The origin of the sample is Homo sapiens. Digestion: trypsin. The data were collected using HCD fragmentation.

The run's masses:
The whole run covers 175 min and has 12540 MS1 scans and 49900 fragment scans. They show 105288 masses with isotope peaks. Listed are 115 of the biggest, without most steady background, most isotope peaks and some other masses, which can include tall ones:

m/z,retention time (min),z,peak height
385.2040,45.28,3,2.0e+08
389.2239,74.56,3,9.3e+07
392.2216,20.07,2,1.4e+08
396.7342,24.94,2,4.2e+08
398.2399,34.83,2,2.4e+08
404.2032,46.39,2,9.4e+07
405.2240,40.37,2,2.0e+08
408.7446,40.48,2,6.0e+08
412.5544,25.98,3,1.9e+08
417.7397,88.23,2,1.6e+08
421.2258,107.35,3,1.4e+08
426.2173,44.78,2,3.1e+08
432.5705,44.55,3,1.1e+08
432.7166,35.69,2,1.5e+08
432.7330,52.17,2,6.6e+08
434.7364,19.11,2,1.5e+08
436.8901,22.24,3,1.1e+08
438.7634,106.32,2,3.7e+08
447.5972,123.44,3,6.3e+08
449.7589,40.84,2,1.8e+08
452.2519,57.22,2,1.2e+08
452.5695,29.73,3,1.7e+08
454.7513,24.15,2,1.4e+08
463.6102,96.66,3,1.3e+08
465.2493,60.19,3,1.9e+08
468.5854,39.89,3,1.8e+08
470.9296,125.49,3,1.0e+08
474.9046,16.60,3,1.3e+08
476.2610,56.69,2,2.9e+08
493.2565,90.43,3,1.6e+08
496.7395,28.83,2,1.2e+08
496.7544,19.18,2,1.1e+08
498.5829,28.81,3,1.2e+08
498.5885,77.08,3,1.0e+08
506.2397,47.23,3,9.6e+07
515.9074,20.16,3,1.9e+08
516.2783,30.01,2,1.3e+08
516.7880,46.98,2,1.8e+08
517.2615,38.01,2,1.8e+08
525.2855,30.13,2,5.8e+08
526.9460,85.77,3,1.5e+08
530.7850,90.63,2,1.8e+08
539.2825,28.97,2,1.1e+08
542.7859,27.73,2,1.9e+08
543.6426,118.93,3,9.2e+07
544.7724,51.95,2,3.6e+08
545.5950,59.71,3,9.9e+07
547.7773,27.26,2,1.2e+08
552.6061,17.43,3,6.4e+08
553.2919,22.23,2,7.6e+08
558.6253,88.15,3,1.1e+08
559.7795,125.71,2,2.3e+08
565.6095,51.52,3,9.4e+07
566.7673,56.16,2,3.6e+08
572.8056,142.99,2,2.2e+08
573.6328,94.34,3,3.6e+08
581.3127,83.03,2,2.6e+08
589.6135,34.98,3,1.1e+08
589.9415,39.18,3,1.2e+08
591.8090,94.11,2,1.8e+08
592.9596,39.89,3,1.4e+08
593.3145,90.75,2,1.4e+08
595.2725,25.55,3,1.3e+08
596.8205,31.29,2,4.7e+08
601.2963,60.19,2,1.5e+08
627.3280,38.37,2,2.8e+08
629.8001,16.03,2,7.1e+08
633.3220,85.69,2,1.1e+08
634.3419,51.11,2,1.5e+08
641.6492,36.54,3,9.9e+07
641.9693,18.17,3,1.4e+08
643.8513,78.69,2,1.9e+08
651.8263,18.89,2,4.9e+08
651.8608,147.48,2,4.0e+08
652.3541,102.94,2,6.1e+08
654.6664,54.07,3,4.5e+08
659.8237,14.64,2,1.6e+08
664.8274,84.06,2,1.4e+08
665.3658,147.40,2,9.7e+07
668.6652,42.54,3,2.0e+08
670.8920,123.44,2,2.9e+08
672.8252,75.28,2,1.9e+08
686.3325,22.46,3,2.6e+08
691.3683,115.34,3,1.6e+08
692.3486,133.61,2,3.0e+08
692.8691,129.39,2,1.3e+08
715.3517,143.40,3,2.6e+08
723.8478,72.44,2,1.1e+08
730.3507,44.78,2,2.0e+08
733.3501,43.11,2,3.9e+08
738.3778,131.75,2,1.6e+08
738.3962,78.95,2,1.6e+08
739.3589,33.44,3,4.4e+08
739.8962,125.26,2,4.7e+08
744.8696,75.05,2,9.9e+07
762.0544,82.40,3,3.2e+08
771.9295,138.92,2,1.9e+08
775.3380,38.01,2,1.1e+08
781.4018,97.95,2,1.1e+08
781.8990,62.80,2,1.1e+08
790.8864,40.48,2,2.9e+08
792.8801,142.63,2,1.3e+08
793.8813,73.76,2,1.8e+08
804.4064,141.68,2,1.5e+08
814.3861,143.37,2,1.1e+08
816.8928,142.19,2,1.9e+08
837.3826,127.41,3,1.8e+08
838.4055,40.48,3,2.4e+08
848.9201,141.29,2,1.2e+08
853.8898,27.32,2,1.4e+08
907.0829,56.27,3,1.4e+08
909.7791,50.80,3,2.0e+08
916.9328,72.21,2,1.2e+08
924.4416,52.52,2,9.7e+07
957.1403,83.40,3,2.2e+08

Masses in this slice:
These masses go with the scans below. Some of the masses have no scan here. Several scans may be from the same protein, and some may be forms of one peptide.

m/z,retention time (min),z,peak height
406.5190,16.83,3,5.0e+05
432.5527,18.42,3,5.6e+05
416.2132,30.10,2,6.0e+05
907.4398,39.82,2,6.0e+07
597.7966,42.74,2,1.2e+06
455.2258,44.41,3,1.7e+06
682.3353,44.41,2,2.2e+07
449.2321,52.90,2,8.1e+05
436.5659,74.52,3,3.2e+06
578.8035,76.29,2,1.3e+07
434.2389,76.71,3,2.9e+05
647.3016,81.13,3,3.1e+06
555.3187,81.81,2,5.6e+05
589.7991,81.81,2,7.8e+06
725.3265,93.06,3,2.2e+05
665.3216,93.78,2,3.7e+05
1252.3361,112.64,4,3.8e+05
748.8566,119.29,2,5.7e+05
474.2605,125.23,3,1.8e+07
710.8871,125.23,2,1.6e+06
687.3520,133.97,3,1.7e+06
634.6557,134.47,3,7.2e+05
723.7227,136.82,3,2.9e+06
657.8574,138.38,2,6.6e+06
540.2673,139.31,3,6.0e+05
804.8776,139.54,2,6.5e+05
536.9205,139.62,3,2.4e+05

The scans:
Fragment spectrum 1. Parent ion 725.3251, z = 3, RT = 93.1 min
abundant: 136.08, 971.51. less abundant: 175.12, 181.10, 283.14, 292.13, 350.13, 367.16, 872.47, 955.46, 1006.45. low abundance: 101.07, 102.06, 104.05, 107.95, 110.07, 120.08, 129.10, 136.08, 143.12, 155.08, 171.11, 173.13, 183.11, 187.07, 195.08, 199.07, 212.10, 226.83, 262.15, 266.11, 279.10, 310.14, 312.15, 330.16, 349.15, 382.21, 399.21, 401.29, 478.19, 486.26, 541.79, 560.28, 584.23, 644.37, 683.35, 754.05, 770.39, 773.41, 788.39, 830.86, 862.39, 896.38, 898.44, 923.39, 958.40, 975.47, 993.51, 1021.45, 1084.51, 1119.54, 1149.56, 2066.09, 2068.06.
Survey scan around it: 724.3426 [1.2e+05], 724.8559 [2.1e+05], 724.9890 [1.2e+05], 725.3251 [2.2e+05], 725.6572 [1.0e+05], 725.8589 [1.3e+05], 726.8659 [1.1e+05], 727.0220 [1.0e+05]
Best hit: NPAVMMGAEGMEGGASGNLHSR with an M+1 precursor (confidence 0.99)
Ion assignments: 175.12 [y(1) +R], 262.15 [y(2) +S], 399.21 [y(3) +H], 683.35 [y(6) +GNL], 770.39 [y(7) +S], 898.44 [y(9) +GA], 955.46 [y(10) +G], 1084.51 [y(11) +E], 830.86 [y(17)^2], 896.38 [y(18)^2 +M], 212.10 [b(2) +NP], 283.14 [b(3) +A], 382.21 [b(4) +V], 958.40 [b(10)], 1021.45 [y(21)-NH3^2], 195.08 [b(2)-NH3], 266.11 [b(3)-NH3], 102.06 [Imm-E], 104.05 [Imm-M], 110.07 [Imm-H]

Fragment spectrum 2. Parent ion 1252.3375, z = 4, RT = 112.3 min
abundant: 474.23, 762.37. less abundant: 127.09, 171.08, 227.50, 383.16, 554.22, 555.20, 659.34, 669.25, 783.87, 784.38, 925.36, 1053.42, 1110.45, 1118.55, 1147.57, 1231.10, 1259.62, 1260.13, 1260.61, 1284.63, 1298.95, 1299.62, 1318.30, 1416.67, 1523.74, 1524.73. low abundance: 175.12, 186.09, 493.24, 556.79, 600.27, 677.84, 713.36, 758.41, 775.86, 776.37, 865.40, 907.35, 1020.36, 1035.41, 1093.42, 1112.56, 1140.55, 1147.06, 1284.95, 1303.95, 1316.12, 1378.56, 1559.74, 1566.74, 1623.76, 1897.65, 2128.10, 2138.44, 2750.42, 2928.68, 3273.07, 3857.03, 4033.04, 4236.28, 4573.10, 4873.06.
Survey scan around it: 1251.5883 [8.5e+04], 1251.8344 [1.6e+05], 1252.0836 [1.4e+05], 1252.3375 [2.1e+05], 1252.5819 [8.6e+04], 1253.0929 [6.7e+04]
Best hit: no confident match

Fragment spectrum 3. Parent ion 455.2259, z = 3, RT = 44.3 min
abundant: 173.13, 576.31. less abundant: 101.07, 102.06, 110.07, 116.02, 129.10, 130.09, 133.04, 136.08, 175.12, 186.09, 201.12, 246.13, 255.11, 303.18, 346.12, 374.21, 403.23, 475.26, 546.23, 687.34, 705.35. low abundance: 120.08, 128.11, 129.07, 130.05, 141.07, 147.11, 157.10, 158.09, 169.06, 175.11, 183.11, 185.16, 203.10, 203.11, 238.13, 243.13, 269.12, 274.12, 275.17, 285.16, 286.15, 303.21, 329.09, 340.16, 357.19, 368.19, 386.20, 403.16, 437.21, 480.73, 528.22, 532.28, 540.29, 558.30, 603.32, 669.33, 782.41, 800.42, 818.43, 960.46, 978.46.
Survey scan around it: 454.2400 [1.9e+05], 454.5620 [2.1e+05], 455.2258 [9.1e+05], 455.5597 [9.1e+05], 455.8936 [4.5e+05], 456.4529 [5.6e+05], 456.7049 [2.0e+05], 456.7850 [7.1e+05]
Best hit: TVGQC(+57.02)LETTAQR (confidence 0.99)
Ion assignments: 175.12 [y(1) +R], 303.18 [y(2) +Q], 374.21 [y(3) +A], 475.26 [y(4) +T], 238.13 [y(4)^2], 576.31 [y(5) +T], 705.35 [y(6) +E], 818.43 [y(7) +L], 978.46 [y(8) +C(+57.02)], 201.12 [b(2) +TV], 386.20 [b(4) +GQ], 546.23 [b(5) +C(+57.02)], 158.09 [y(1)-NH3], 286.15 [y(2)-NH3], 357.19 [y(3)-NH3], 558.30 [y(5)-H2O], 687.34 [y(6)-H2O], 800.42 [y(7)-H2O], 960.46 [y(8)-H2O], 480.73 [y(8)-H2O^2], 183.11 [b(2)-H2O], 368.19 [b(4)-H2O], 528.22 [b(5)-H2O], 173.13 [a(2)], 129.10 [internal VG-CO], 157.10 [internal VG], 175.11 [internal TT-CO], 186.09 [internal GQ], 203.10 [internal TT], 243.13 [internal LE], 246.13 [internal C(+57.02)L-CO], 274.12 [internal C(+57.02)L], 285.16 [internal VGQ], 346.12 [internal GQC(+57.02)], 403.16 [internal C(+57.02)LE], 101.07 [Imm-Q], 102.06 [Imm-E], 133.04 [Imm-C(cam)]

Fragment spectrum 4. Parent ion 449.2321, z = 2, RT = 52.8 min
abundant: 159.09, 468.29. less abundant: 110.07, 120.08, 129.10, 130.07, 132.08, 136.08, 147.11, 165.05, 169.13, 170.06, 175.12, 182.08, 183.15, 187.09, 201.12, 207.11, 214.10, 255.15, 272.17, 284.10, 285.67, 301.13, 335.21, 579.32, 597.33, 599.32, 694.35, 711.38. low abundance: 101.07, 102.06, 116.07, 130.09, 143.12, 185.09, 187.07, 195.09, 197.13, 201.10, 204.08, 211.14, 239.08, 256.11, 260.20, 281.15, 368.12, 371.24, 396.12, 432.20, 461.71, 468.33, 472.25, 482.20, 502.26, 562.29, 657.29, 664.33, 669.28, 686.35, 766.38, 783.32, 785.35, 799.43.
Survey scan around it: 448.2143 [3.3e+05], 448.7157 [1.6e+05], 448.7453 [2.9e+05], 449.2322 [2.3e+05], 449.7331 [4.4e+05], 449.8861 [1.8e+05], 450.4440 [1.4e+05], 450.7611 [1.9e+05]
Best hit: WNEPVPR (confidence 0.99)
Ion assignments: 175.12 [y(1) +R], 272.17 [y(2) +P], 371.24 [y(3) +V], 468.29 [y(4) +P], 597.33 [y(5) +E], 711.38 [y(6) +N], 301.13 [b(2) +WN], 255.15 [y(2)-NH3], 579.32 [y(5)-H2O], 694.35 [y(6)-NH3], 284.10 [b(2)-NH3], 102.06 [Imm-E], 159.09 [Imm-W]

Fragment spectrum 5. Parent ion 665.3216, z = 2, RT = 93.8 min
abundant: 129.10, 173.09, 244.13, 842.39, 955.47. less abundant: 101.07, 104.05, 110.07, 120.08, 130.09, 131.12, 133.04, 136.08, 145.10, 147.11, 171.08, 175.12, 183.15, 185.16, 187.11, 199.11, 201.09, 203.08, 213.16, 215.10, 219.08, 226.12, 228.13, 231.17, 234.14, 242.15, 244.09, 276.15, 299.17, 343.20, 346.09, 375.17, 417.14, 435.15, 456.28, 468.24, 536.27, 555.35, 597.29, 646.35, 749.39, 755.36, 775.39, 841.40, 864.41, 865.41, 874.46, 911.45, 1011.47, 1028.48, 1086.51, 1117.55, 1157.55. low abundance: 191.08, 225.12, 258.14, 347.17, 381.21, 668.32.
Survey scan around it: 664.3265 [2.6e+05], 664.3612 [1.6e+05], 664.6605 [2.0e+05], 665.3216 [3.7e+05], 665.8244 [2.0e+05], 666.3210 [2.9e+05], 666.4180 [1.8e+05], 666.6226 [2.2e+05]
Best hit: TAAMLSSAESFSK (confidence 0.99)
Ion assignments: 147.11 [y(1) +K], 234.14 [y(2) +S], 381.21 [y(3) +F], 468.24 [y(4) +S], 597.29 [y(5) +E], 668.32 [y(6) +A], 755.36 [y(7) +S], 842.39 [y(8) +S], 955.47 [y(9) +L], 1086.51 [y(10) +M], 1157.55 [y(11) +A], 173.09 [b(2) +TA], 244.13 [b(3) +A], 375.17 [b(4) +M], 129.10 [y(1)-H2O], 130.09 [y(1)-NH3], 226.12 [b(3)-H2O], 145.10 [a(2)], 347.17 [a(4)], 201.09 [internal AE], 203.08 [internal AM], 104.05 [Imm-M], 120.08 [Imm-F]

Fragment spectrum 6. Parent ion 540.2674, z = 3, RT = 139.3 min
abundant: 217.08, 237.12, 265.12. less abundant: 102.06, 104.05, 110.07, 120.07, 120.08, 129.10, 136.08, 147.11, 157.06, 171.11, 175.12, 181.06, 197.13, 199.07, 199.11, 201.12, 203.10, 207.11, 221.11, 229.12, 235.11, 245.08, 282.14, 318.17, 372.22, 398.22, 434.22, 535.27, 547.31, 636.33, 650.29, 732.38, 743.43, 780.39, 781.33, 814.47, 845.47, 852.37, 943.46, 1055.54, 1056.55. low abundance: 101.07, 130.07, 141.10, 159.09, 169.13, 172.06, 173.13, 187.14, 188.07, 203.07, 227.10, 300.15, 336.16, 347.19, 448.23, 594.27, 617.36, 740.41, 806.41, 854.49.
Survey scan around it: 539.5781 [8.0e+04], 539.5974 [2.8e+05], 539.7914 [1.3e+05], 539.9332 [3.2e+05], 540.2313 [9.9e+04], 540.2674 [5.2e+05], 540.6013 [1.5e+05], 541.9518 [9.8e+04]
Best hit: LGPEVASLAMDSLC(+57.02)R (confidence 0.90)
Ion assignments: 175.12 [y(1) +R], 448.23 [y(3) +LC(+57.02)], 535.27 [y(4) +S], 650.29 [y(5) +D], 781.33 [y(6) +M], 852.37 [y(7) +A], 171.11 [b(2) +LG], 636.33 [b(7)-H2O], 102.06 [Imm-E], 104.05 [Imm-M]

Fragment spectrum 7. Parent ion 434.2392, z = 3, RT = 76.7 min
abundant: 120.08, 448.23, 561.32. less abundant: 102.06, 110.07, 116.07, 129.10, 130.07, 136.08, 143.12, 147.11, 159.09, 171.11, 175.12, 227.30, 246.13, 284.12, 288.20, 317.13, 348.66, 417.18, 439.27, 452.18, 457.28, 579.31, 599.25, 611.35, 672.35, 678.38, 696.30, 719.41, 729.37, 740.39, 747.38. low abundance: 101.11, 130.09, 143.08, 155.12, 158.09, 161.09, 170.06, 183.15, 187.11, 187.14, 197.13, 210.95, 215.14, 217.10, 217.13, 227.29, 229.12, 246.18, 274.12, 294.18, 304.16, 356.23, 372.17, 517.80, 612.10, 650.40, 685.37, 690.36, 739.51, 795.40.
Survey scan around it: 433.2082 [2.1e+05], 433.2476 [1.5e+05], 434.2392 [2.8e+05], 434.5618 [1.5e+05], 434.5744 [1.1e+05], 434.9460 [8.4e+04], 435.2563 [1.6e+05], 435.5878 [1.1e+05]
Best hit: KLNTPGELC(+57.02)IR (confidence 0.99)
Ion assignments: 175.12 [y(1) +R], 288.20 [y(2) +I], 448.23 [y(3) +C(+57.02)], 561.32 [y(4) +L], 690.36 [y(5) +E], 747.38 [y(6) +G], 356.23 [b(3) +KLN], 457.28 [b(4) +T], 611.35 [b(6) +PG], 740.39 [b(7) +E], 158.09 [y(1)-NH3], 672.35 [y(5)-H2O], 729.37 [y(6)-H2O], 439.27 [b(4)-H2O], 101.11 [a(1)], 284.12 [internal PGE], 102.06 [Imm-E]

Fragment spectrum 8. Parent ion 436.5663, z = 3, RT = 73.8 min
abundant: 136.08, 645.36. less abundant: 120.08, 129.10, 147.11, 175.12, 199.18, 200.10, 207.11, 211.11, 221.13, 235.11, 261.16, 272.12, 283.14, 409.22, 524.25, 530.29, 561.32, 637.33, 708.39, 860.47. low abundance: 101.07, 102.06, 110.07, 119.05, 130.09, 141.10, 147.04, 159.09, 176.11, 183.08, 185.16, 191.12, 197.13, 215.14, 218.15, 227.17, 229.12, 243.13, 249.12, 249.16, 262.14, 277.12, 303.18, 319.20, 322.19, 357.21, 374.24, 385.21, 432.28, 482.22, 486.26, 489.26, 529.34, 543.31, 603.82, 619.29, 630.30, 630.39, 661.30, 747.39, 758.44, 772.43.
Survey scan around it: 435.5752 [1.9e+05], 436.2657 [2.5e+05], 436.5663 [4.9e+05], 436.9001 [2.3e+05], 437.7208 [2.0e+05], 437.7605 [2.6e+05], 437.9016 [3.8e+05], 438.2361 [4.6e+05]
Best hit: TFAQLKEEVDK (confidence 0.95)
Ion assignments: 147.11 [y(1) +K], 262.14 [y(2) +D], 619.29 [y(5) +EEV], 747.39 [y(6) +K], 860.47 [y(7) +L], 530.29 [y(9)^2 +AQ], 603.82 [y(10)^2 +F], 249.12 [b(2) +TF], 129.10 [y(1)-H2O], 130.09 [y(1)-NH3], 486.26 [y(8)-NH3^2], 221.13 [a(2)], 101.07 [Imm-Q], 102.06 [Imm-E], 120.08 [Imm-F]

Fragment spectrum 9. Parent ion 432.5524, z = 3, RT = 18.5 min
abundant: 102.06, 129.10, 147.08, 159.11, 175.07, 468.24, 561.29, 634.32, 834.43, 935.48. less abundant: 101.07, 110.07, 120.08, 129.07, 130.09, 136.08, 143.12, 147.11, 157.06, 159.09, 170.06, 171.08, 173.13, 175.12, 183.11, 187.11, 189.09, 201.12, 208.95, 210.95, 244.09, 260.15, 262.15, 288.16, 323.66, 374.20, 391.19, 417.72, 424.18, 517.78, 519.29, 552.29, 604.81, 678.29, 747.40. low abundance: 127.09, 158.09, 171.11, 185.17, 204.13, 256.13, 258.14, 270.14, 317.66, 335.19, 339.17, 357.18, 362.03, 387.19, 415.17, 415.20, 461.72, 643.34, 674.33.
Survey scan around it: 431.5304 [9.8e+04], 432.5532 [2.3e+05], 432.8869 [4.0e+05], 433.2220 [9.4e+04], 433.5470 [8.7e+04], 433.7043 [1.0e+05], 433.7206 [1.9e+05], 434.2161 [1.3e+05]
Best hit: SSSVTSIDKESR (confidence 0.99)
Ion assignments: 175.12 [y(1) +R], 262.15 [y(2) +S], 391.19 [y(3) +E], 519.29 [y(4) +K], 260.15 [y(4)^2], 634.32 [y(5) +D], 317.66 [y(5)^2], 747.40 [y(6) +I], 374.20 [y(6)^2], 834.43 [y(7) +S], 417.72 [y(7)^2], 935.48 [y(8) +T], 468.24 [y(8)^2], 517.78 [y(9)^2 +V], 561.29 [y(10)^2 +S], 604.81 [y(11)^2 +S], 175.07 [b(2) +SS], 158.09 [y(1)-NH3], 552.29 [y(10)-H2O^2], 157.06 [b(2)-H2O], 244.09 [b(3)-H2O], 147.08 [a(2)], 159.11 [internal SV-CO], 171.08 [internal TS-H2O], 173.13 [internal VT-CO], 183.11 [internal VT-H2O], 187.11 [internal SV], 189.09 [internal TS], 201.12 [internal VT], 258.14 [internal KE], 270.14 [internal SVT-H2O], 288.16 [internal SVT], 102.06 [Imm-E]

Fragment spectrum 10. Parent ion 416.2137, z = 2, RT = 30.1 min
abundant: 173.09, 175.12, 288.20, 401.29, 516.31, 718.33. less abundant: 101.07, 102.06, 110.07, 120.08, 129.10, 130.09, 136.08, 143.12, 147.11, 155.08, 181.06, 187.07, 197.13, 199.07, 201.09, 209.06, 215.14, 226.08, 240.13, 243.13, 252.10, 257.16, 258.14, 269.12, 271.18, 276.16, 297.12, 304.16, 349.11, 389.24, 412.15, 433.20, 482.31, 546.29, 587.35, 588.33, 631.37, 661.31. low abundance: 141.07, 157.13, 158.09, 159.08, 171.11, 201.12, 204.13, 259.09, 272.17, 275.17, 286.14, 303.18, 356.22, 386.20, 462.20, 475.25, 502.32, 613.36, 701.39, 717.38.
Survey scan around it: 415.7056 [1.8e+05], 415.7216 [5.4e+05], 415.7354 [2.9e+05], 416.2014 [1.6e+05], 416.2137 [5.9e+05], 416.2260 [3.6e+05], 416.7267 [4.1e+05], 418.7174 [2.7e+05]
Best hit: LGDLEER (confidence 0.99)
Ion assignments: 175.12 [y(1) +R], 304.16 [y(2) +E], 433.20 [y(3) +E], 546.29 [y(4) +L], 661.31 [y(5) +D], 718.33 [y(6) +G], 171.11 [b(2) +LG], 286.14 [b(3) +D], 158.09 [y(1)-NH3], 143.12 [a(2)], 258.14 [a(3)], 102.06 [Imm-E]

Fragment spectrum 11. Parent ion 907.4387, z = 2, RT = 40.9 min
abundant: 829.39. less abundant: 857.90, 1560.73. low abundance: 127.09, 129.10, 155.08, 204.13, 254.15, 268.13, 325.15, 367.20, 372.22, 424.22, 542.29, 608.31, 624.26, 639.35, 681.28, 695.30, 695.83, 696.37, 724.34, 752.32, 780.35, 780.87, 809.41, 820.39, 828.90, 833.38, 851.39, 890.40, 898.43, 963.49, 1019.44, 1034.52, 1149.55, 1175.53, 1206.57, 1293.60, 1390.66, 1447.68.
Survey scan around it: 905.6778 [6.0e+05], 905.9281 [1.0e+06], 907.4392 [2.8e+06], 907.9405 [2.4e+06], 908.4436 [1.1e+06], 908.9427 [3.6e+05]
Best hit: unknown

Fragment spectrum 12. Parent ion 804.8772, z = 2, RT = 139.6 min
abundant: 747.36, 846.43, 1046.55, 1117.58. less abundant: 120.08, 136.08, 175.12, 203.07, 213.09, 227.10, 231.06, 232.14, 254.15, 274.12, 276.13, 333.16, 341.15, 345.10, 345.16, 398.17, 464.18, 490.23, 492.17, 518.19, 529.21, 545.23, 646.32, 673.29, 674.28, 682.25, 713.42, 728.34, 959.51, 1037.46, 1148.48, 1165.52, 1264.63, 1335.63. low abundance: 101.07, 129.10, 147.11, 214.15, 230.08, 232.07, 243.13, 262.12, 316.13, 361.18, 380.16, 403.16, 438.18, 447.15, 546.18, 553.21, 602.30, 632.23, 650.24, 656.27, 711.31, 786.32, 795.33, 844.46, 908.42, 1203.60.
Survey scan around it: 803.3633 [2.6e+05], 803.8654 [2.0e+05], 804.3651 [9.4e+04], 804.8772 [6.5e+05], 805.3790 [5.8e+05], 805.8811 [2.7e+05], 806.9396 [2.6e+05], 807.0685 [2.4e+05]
Best hit: IC(+57.02)AVQEIIEDC(+57.02)MK (confidence 0.99)
Ion assignments: 147.11 [y(1) +K], 438.18 [y(3) +C(+57.02)M], 553.21 [y(4) +D], 682.25 [y(5) +E], 795.33 [y(6) +I], 908.42 [y(7) +I], 1037.46 [y(8) +E], 1165.52 [y(9) +Q], 1335.63 [y(11) +AV], 274.12 [b(2) +IC(+57.02)], 345.16 [b(3) +A], 129.10 [y(1)-H2O], 1148.48 [y(9)-NH3], 101.07 [Imm-Q]

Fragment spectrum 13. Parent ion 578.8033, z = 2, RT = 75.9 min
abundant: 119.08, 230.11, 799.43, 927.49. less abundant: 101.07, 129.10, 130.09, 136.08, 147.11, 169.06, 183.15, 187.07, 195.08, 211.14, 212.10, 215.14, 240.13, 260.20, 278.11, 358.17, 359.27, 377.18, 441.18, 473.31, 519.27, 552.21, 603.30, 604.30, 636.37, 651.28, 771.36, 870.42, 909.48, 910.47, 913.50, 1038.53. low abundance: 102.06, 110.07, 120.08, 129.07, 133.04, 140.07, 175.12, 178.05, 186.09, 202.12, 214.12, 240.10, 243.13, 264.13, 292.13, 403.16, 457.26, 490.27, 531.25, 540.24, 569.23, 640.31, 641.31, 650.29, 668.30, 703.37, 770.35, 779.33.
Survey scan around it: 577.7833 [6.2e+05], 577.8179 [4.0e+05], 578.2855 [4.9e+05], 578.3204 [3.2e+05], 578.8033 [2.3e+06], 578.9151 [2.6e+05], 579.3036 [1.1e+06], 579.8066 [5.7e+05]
Best hit: TQQYYNVLK (confidence 0.99)
Ion assignments: 147.11 [y(1) +K], 260.20 [y(2) +L], 359.27 [y(3) +V], 473.31 [y(4) +N], 636.37 [y(5) +Y], 799.43 [y(6) +Y], 927.49 [y(7) +Q], 230.11 [b(2) +TQ], 358.17 [b(3) +Q], 129.10 [y(1)-H2O], 130.09 [y(1)-NH3], 910.47 [y(7)-NH3], 1038.53 [y(8)-NH3], 212.10 [b(2)-H2O], 202.12 [a(2)], 214.12 [internal NV], 264.13 [internal QY-CO], 278.11 [internal YN], 292.13 [internal QY], 377.18 [internal YNV], 441.18 [internal YYN], 490.27 [internal YNVL], 540.24 [internal YYNV], 569.23 [internal QYYN], 101.07 [Imm-Q], 136.08 [Imm-Y]

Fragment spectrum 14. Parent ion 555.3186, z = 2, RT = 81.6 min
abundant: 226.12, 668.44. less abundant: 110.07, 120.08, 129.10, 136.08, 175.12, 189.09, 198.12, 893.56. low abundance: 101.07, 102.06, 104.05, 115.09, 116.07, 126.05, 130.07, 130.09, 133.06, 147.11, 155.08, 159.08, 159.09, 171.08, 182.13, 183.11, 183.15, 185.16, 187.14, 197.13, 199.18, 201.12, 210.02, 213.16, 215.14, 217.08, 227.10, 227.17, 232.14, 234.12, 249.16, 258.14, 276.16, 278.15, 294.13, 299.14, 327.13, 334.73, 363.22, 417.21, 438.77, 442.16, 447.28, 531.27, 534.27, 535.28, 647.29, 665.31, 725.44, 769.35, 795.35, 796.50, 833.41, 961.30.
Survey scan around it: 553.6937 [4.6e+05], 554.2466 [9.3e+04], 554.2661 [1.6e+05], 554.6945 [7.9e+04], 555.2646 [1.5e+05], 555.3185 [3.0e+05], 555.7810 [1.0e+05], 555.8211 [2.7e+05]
Best hit: SEPQPIIIGR (confidence 0.98)
Ion assignments: 175.12 [y(1) +R], 232.14 [y(2) +G], 668.44 [y(6)], 334.73 [y(6)^2], 796.50 [y(7) +Q], 893.56 [y(8) +P], 447.28 [y(8)^2], 217.08 [b(2) +SE], 438.77 [y(8)-NH3^2], 189.09 [a(2)], 101.07 [Imm-Q], 102.06 [Imm-E]

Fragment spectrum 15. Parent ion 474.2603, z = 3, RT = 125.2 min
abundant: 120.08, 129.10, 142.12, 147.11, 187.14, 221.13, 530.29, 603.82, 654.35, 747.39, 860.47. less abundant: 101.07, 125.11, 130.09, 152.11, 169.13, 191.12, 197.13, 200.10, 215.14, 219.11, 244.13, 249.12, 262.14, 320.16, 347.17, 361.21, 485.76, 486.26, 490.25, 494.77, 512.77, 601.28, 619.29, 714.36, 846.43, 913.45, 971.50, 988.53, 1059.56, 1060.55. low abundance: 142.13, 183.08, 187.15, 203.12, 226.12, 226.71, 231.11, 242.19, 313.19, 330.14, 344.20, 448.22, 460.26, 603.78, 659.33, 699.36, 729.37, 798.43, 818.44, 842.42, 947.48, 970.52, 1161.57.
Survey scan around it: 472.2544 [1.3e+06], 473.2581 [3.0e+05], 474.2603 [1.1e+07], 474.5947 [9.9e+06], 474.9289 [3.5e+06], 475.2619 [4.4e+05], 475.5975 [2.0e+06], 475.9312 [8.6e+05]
Relative to scan 8, this peptide measures about 113.08 Da heavier. The peaks in common include that scan's y(1), y(2), y(5), y(6), y(7), y(9)^2 and y(10)^2.
Best hit: LTFAQLKEEVDK (confidence 0.99)
Ion assignments: 147.11 [y(1) +K], 262.14 [y(2) +D], 361.21 [y(3) +V], 490.25 [y(4) +E], 619.29 [y(5) +E], 747.39 [y(6) +K], 860.47 [y(7) +L], 988.53 [y(8) +Q], 494.77 [y(8)^2], 1059.56 [y(9) +A], 530.29 [y(9)^2], 603.82 [y(10)^2 +F], 654.35 [y(11)^2 +T], 215.14 [b(2) +LT], 129.10 [y(1)-H2O], 130.09 [y(1)-NH3], 244.13 [y(2)-H2O], 601.28 [y(5)-H2O], 729.37 [y(6)-H2O], 970.52 [y(8)-H2O], 971.50 [y(8)-NH3], 485.76 [y(8)-H2O^2], 486.26 [y(8)-NH3^2], 197.13 [b(2)-H2O], 344.20 [b(3)-H2O], 187.14 [a(2)], 191.12 [internal FA-CO], 200.10 [internal AQ], 219.11 [internal FA], 221.13 [internal TF-CO], 231.11 [internal TF-H2O], 242.19 [internal LK], 249.12 [internal TF], 313.19 [internal AQL], 320.16 [internal TFA], 347.17 [internal FAQ], 448.22 [internal TFAQ], 460.26 [internal FAQL], 101.07 [Imm-Q], 120.08 [Imm-F]

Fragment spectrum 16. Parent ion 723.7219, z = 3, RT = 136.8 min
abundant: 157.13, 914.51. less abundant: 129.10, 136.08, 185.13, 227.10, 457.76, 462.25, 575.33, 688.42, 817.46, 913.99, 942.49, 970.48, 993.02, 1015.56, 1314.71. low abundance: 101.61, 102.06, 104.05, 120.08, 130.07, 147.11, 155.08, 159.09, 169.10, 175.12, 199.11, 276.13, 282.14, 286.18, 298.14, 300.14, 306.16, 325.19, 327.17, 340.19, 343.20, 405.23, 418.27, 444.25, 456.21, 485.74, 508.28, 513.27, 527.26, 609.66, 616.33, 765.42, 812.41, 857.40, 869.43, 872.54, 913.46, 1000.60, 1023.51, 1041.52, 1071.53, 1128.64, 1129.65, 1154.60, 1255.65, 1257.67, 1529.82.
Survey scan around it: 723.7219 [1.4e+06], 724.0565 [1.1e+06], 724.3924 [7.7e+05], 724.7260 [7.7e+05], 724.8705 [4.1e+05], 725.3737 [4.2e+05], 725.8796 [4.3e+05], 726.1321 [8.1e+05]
Best hit: ALTGPAESKGEITPELLGVMR (confidence 0.99)
Ion assignments: 175.12 [y(1) +R], 306.16 [y(2) +M], 405.23 [y(3) +V], 462.25 [y(4) +G], 575.33 [y(5) +L], 688.42 [y(6) +L], 817.46 [y(7) +E], 914.51 [y(8) +P], 457.76 [y(8)^2], 1015.56 [y(9) +T], 508.28 [y(9)^2], 1128.64 [y(10) +I], 1314.71 [y(12) +GE], 765.42 [y(14)^2 +SK], 913.99 [y(17)^2 +PAE], 942.49 [y(18)^2 +G], 993.02 [y(19)^2 +T], 185.13 [b(2) +AL], 286.18 [b(3) +T], 343.20 [b(4) +G], 1041.52 [b(11)], 1154.60 [b(12) +I], 1255.65 [b(13) +T], 325.19 [b(4)-H2O], 1023.51 [b(11)-H2O], 157.13 [a(2)], 155.08 [internal GP], 169.10 [internal PA], 199.11 [internal TP], 227.10 [internal PE], 298.14 [internal PAE], 327.17 [internal TGPA], 340.19 [internal PEL], 513.27 [internal PAESK], 102.06 [Imm-E], 104.05 [Imm-M], 1129.65 [y(10) M+1]

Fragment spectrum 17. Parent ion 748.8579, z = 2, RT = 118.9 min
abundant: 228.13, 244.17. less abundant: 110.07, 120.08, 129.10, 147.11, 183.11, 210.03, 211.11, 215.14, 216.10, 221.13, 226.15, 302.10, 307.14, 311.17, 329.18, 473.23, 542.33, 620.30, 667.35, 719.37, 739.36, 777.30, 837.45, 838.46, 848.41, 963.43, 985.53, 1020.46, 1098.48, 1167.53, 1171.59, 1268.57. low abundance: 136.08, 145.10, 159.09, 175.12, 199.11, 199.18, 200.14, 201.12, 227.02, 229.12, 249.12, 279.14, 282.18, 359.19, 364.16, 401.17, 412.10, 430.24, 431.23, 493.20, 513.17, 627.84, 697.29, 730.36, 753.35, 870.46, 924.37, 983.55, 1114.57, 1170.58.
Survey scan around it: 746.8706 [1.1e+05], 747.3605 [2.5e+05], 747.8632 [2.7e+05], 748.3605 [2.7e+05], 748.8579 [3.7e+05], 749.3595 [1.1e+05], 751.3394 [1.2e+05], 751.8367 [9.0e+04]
Best hit: none found

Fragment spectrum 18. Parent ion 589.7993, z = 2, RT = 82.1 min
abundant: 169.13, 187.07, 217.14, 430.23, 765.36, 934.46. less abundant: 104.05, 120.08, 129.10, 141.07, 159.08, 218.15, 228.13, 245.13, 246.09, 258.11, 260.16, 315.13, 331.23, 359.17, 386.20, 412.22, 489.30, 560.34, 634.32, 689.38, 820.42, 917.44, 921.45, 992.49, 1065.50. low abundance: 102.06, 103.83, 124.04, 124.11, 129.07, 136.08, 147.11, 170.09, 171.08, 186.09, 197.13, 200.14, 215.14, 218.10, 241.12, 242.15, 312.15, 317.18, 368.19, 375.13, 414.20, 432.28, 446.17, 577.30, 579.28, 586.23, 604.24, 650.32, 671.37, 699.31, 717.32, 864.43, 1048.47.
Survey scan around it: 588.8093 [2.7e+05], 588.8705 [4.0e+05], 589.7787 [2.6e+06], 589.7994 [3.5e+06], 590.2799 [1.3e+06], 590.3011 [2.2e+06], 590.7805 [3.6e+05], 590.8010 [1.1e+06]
Best hit: IMNMEAGTLAK (confidence 0.99)
Ion assignments: 147.11 [y(1) +K], 218.15 [y(2) +A], 331.23 [y(3) +L], 432.28 [y(4) +T], 489.30 [y(5) +G], 560.34 [y(6) +A], 689.38 [y(7) +E], 820.42 [y(8) +M], 934.46 [y(9) +N], 1065.50 [y(10) +M], 245.13 [b(2) +IM], 359.17 [b(3) +N], 129.10 [y(1)-H2O], 200.14 [y(2)-H2O], 671.37 [y(7)-H2O], 917.44 [y(9)-NH3], 1048.47 [y(10)-NH3], 217.14 [a(2)], 258.11 [internal EAG], 375.13 [internal NME], 446.17 [internal NMEA], 102.06 [Imm-E], 104.05 [Imm-M]

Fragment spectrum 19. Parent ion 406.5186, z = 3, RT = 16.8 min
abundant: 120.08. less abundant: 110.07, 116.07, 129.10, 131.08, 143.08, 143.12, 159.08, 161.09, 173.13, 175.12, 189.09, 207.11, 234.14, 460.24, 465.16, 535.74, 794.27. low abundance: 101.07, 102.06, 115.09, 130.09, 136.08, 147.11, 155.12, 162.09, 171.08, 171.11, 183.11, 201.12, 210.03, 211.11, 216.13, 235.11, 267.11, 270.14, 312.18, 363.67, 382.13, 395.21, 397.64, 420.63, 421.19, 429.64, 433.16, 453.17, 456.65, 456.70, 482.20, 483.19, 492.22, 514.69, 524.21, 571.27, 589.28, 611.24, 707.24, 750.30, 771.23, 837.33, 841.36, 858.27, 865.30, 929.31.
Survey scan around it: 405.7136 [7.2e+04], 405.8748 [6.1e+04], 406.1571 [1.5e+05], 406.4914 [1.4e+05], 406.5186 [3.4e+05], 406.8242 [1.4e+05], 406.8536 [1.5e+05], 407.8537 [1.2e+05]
Best hit: FSAADHEPESK (confidence 0.99)
Ion assignments: 147.11 [y(1) +K], 234.14 [y(2) +S], 460.24 [y(4) +PE], 589.28 [y(5) +E], 363.67 [y(6)^2 +H], 841.36 [y(7) +D], 421.19 [y(7)^2], 456.70 [y(8)^2 +A], 492.22 [y(9)^2 +A], 535.74 [y(10)^2 +S], 235.11 [b(2) +FS], 129.10 [y(1)-H2O], 130.09 [y(1)-NH3], 216.13 [y(2)-H2O], 571.27 [y(5)-H2O], 207.11 [a(2)], 382.13 [internal DHE], 453.17 [internal ADHE], 102.06 [Imm-E], 110.07 [Imm-H], 120.08 [Imm-F]

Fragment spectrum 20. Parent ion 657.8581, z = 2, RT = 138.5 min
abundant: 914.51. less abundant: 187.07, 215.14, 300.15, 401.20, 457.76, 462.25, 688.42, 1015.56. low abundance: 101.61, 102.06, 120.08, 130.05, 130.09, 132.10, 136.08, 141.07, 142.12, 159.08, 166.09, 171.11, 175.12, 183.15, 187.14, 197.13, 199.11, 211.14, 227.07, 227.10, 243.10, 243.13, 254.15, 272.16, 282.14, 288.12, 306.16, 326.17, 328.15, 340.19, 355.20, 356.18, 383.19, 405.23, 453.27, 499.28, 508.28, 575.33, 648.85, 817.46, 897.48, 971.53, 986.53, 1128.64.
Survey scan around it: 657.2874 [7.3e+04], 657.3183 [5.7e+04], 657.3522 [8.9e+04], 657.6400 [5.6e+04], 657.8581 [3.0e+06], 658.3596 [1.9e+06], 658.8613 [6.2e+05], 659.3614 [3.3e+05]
Relative to scan 16, this peptide measures about 854.44 Da lighter. Recurring here: that scan's y(5), y(6), y(7), y(8), y(8)^2, y(9), y(9)^2 and y(10). Shifted by that mass: that scan's b(11) to 187.07 (b(2) here), b(12) to 300.15 (b(3) here), b(13) to 401.20 (b(4) here).
Best hit: GEITPELLGVMR (confidence 0.99)
Ion assignments: 175.12 [y(1) +R], 306.16 [y(2) +M], 405.23 [y(3) +V], 462.25 [y(4) +G], 575.33 [y(5) +L], 688.42 [y(6) +L], 817.46 [y(7) +E], 914.51 [y(8) +P], 457.76 [y(8)^2], 1015.56 [y(9) +T], 508.28 [y(9)^2], 1128.64 [y(10) +I], 187.07 [b(2) +GE], 300.15 [b(3) +I], 401.20 [b(4) +T], 897.48 [y(8)-NH3], 499.28 [y(9)-H2O^2], 282.14 [b(3)-H2O], 383.19 [b(4)-H2O], 159.08 [a(2)], 272.16 [a(3)], 648.85 [precursor-H2O^2], 171.11 [internal LG], 187.14 [internal IT-CO], 197.13 [internal IT-H2O], 199.11 [internal TP], 215.14 [internal IT], 227.10 [internal PE], 243.13 [internal EI], 328.15 [internal TPE], 340.19 [internal PEL], 453.27 [internal PELL], 102.06 [Imm-E]

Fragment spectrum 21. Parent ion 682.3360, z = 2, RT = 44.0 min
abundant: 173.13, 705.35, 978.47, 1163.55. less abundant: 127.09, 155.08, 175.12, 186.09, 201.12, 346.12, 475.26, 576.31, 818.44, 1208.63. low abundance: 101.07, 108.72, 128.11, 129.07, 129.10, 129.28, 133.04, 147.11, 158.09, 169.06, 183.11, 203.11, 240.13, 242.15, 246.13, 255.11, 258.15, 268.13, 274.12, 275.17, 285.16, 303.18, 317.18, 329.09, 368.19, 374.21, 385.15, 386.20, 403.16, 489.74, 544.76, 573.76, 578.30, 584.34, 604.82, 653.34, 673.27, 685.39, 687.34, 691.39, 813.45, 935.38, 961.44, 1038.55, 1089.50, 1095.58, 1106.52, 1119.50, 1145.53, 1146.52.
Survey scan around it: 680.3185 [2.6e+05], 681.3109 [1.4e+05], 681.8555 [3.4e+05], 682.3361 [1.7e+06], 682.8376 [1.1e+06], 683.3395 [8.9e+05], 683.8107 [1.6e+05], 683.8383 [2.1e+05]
Same neutral mass as scan 3, in a different charge state and at about the same time. Shared peaks include that scan's y(1), y(2), y(3), y(4), y(5), y(6), y(7) and y(8).
Best hit: TVGQC(+57.02)LETTAQR (confidence 0.99)
Ion assignments: 175.12 [y(1) +R], 303.18 [y(2) +Q], 374.21 [y(3) +A], 475.26 [y(4) +T], 576.31 [y(5) +T], 705.35 [y(6) +E], 818.44 [y(7) +L], 978.47 [y(8) +C(+57.02)], 489.74 [y(8)^2], 1106.52 [y(9) +Q], 1163.55 [y(10) +G], 201.12 [b(2) +TV], 258.15 [b(3) +G], 386.20 [b(4) +Q], 158.09 [y(1)-NH3], 687.34 [y(6)-H2O], 961.44 [y(8)-NH3], 1089.50 [y(9)-NH3], 544.76 [y(9)-H2O^2], 1145.53 [y(10)-H2O], 1146.52 [y(10)-NH3], 573.76 [y(10)-NH3^2], 183.11 [b(2)-H2O], 240.13 [b(3)-H2O], 368.19 [b(4)-H2O], 173.13 [a(2)], 186.09 [internal GQ], 246.13 [internal C(+57.02)L-CO], 274.12 [internal C(+57.02)L], 285.16 [internal VGQ], 346.12 [internal GQC(+57.02)], 385.15 [internal C(+57.02)LE-H2O], 403.16 [internal C(+57.02)LE], 101.07 [Imm-Q], 133.04 [Imm-C(cam)]

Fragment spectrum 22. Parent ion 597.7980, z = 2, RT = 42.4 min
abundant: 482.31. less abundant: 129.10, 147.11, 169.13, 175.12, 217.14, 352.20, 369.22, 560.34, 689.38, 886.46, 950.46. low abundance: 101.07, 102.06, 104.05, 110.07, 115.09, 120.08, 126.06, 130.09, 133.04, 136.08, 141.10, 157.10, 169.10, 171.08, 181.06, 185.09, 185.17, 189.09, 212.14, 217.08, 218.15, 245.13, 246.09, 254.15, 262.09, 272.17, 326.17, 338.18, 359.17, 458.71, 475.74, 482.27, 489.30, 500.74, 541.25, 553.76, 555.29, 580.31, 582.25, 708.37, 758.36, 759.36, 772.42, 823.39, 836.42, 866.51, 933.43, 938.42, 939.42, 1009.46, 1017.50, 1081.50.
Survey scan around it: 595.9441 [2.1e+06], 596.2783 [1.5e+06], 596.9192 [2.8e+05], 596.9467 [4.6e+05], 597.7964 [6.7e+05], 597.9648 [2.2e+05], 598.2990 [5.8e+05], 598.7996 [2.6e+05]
Relative to scan 18, the neutral mass is about 16.00 Da heavier. Shared peaks include scan 18's b(2), b(3), y(1), y(2), y(5), y(6) and y(7). Moved by the same mass: scan 18's y(8) to 836.42, y(9) to 950.46, y(10) to 1081.50.
Best hit: IMNM(+15.99)EAGTLAK (confidence 0.99)
Ion assignments: 147.11 [y(1) +K], 218.15 [y(2) +A], 489.30 [y(5) +GTL], 560.34 [y(6) +A], 689.38 [y(7) +E], 836.42 [y(8) +M(+15.99)], 950.46 [y(9) +N], 475.74 [y(9)^2], 1081.50 [y(10) +M], 541.25 [y(10)^2], 245.13 [b(2) +IM], 359.17 [b(3) +N], 129.10 [y(1)-H2O], 130.09 [y(1)-NH3], 772.42 [y(8)-CH4SO], 886.46 [y(9)-CH4SO], 933.43 [y(9)-NH3], 1017.50 [y(10)-CH4SO], 217.14 [a(2)], 102.06 [Imm-E], 104.05 [Imm-M]

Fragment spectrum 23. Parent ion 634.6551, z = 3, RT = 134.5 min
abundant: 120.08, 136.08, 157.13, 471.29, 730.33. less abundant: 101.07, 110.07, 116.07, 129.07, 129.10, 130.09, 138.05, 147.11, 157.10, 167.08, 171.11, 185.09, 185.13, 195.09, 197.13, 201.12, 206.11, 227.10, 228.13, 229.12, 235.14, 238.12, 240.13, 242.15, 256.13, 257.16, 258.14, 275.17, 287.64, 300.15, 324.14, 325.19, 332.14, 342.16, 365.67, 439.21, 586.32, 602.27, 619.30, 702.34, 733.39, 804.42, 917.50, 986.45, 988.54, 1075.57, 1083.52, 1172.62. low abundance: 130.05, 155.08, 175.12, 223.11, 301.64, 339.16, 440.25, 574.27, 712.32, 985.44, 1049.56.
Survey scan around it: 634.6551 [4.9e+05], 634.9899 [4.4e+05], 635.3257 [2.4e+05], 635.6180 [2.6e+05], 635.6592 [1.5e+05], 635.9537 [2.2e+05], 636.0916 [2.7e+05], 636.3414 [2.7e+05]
Best hit: HGFPYQPSALAFDPVQK (confidence 0.99)
Ion assignments: 147.11 [y(1) +K], 275.17 [y(2) +Q], 471.29 [y(4) +PV], 586.32 [y(5) +D], 733.39 [y(6) +F], 804.42 [y(7) +A], 917.50 [y(8) +L], 988.54 [y(9) +A], 1075.57 [y(10) +S], 1172.62 [y(11) +P], 195.09 [b(2) +HG], 342.16 [b(3) +F], 439.21 [b(4) +P], 602.27 [b(5) +Y], 301.64 [b(5)^2], 730.33 [b(6) +Q], 365.67 [b(6)^2], 985.44 [b(9) +PSA], 129.10 [y(1)-H2O], 130.09 [y(1)-NH3], 257.16 [y(2)-H2O], 258.14 [y(2)-NH3], 324.14 [b(3)-H2O], 712.32 [b(6)-H2O], 574.27 [a(5)], 702.34 [a(6)], 157.10 [internal PS-CO], 157.13 [internal AL-CO], 167.08 [internal PS-H2O], 185.09 [internal PS], 185.13 [internal AL], 197.13 [internal PV], 228.13 [internal VQ], 238.12 [internal PSA-H2O], 256.13 [internal PSA], 325.19 [internal PVQ], 440.25 [internal PSALA], 101.07 [Imm-Q], 110.07 [Imm-H], 120.08 [Imm-F], 136.08 [Imm-Y]

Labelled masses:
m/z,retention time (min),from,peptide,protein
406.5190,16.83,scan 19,FSAADHEPESK,SCRN1
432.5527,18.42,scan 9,SSSVTSIDKESR,STXBP5
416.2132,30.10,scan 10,LGDLEER,STXBP5
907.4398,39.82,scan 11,unlabelled,-
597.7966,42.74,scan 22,IMNM(+15.99)EAGTLAK,ACSF2
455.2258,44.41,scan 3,TVGQC(+57.02)LETTAQR,ACSF2
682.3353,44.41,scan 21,TVGQC(+57.02)LETTAQR,ACSF2
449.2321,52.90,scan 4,WNEPVPR,NIPSNAP2
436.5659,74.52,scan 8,TFAQLKEEVDK,ACSF2
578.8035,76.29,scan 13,TQQYYNVLK,ACSF2
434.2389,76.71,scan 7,KLNTPGELC(+57.02)IR,ACSF2
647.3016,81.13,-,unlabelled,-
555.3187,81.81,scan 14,SEPQPIIIGR,ROBO2
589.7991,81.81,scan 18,IMNMEAGTLAK,ACSF2
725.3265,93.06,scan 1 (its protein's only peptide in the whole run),NPAVMMGAEGMEGGASGNLHSR with an M+1 precursor,HECW2 (rests on one peptide)
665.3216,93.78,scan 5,TAAMLSSAESFSK,STXBP5
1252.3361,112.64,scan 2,unlabelled,-
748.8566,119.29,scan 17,unlabelled,-
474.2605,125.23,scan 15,LTFAQLKEEVDK,ACSF2
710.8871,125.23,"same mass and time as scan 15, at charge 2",LTFAQLKEEVDK,ACSF2
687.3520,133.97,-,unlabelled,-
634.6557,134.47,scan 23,HGFPYQPSALAFDPVQK,STXBP5
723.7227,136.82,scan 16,ALTGPAESKGEITPELLGVMR,GNAZ
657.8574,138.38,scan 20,GEITPELLGVMR,GNAZ
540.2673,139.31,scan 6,LGPEVASLAMDSLC(+57.02)R,PPOX
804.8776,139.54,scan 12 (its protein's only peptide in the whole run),IC(+57.02)AVQEIIEDC(+57.02)MK,BAG5 (rests on one peptide)
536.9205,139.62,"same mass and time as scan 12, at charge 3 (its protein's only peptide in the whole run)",IC(+57.02)AVQEIIEDC(+57.02)MK,BAG5 (rests on one peptide)

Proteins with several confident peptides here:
- Scans 3, 7, 8, 13, 15, 18, 21 and 22: 6 peptides of Medium-chain acyl-CoA ligase ACSF2, mitochondrial (ACSF2, Q96CM8). These scans cover residues 73-84, 100-111, 183-191 and 444-464 of its 615 residues.
- Scans 5, 9, 10 and 23: 4 peptides of Syntaxin-binding protein 5 (STXBP5, Q5T5C0). These scans cover residues 54-70, 780-791 and 1115-1134 of its 1151 residues.
- Scans 16 and 20: 2 peptides of Guanine nucleotide-binding protein G(z) subunit alpha (GNAZ, P19086). These scans cover residues 109-129 of its 355 residues.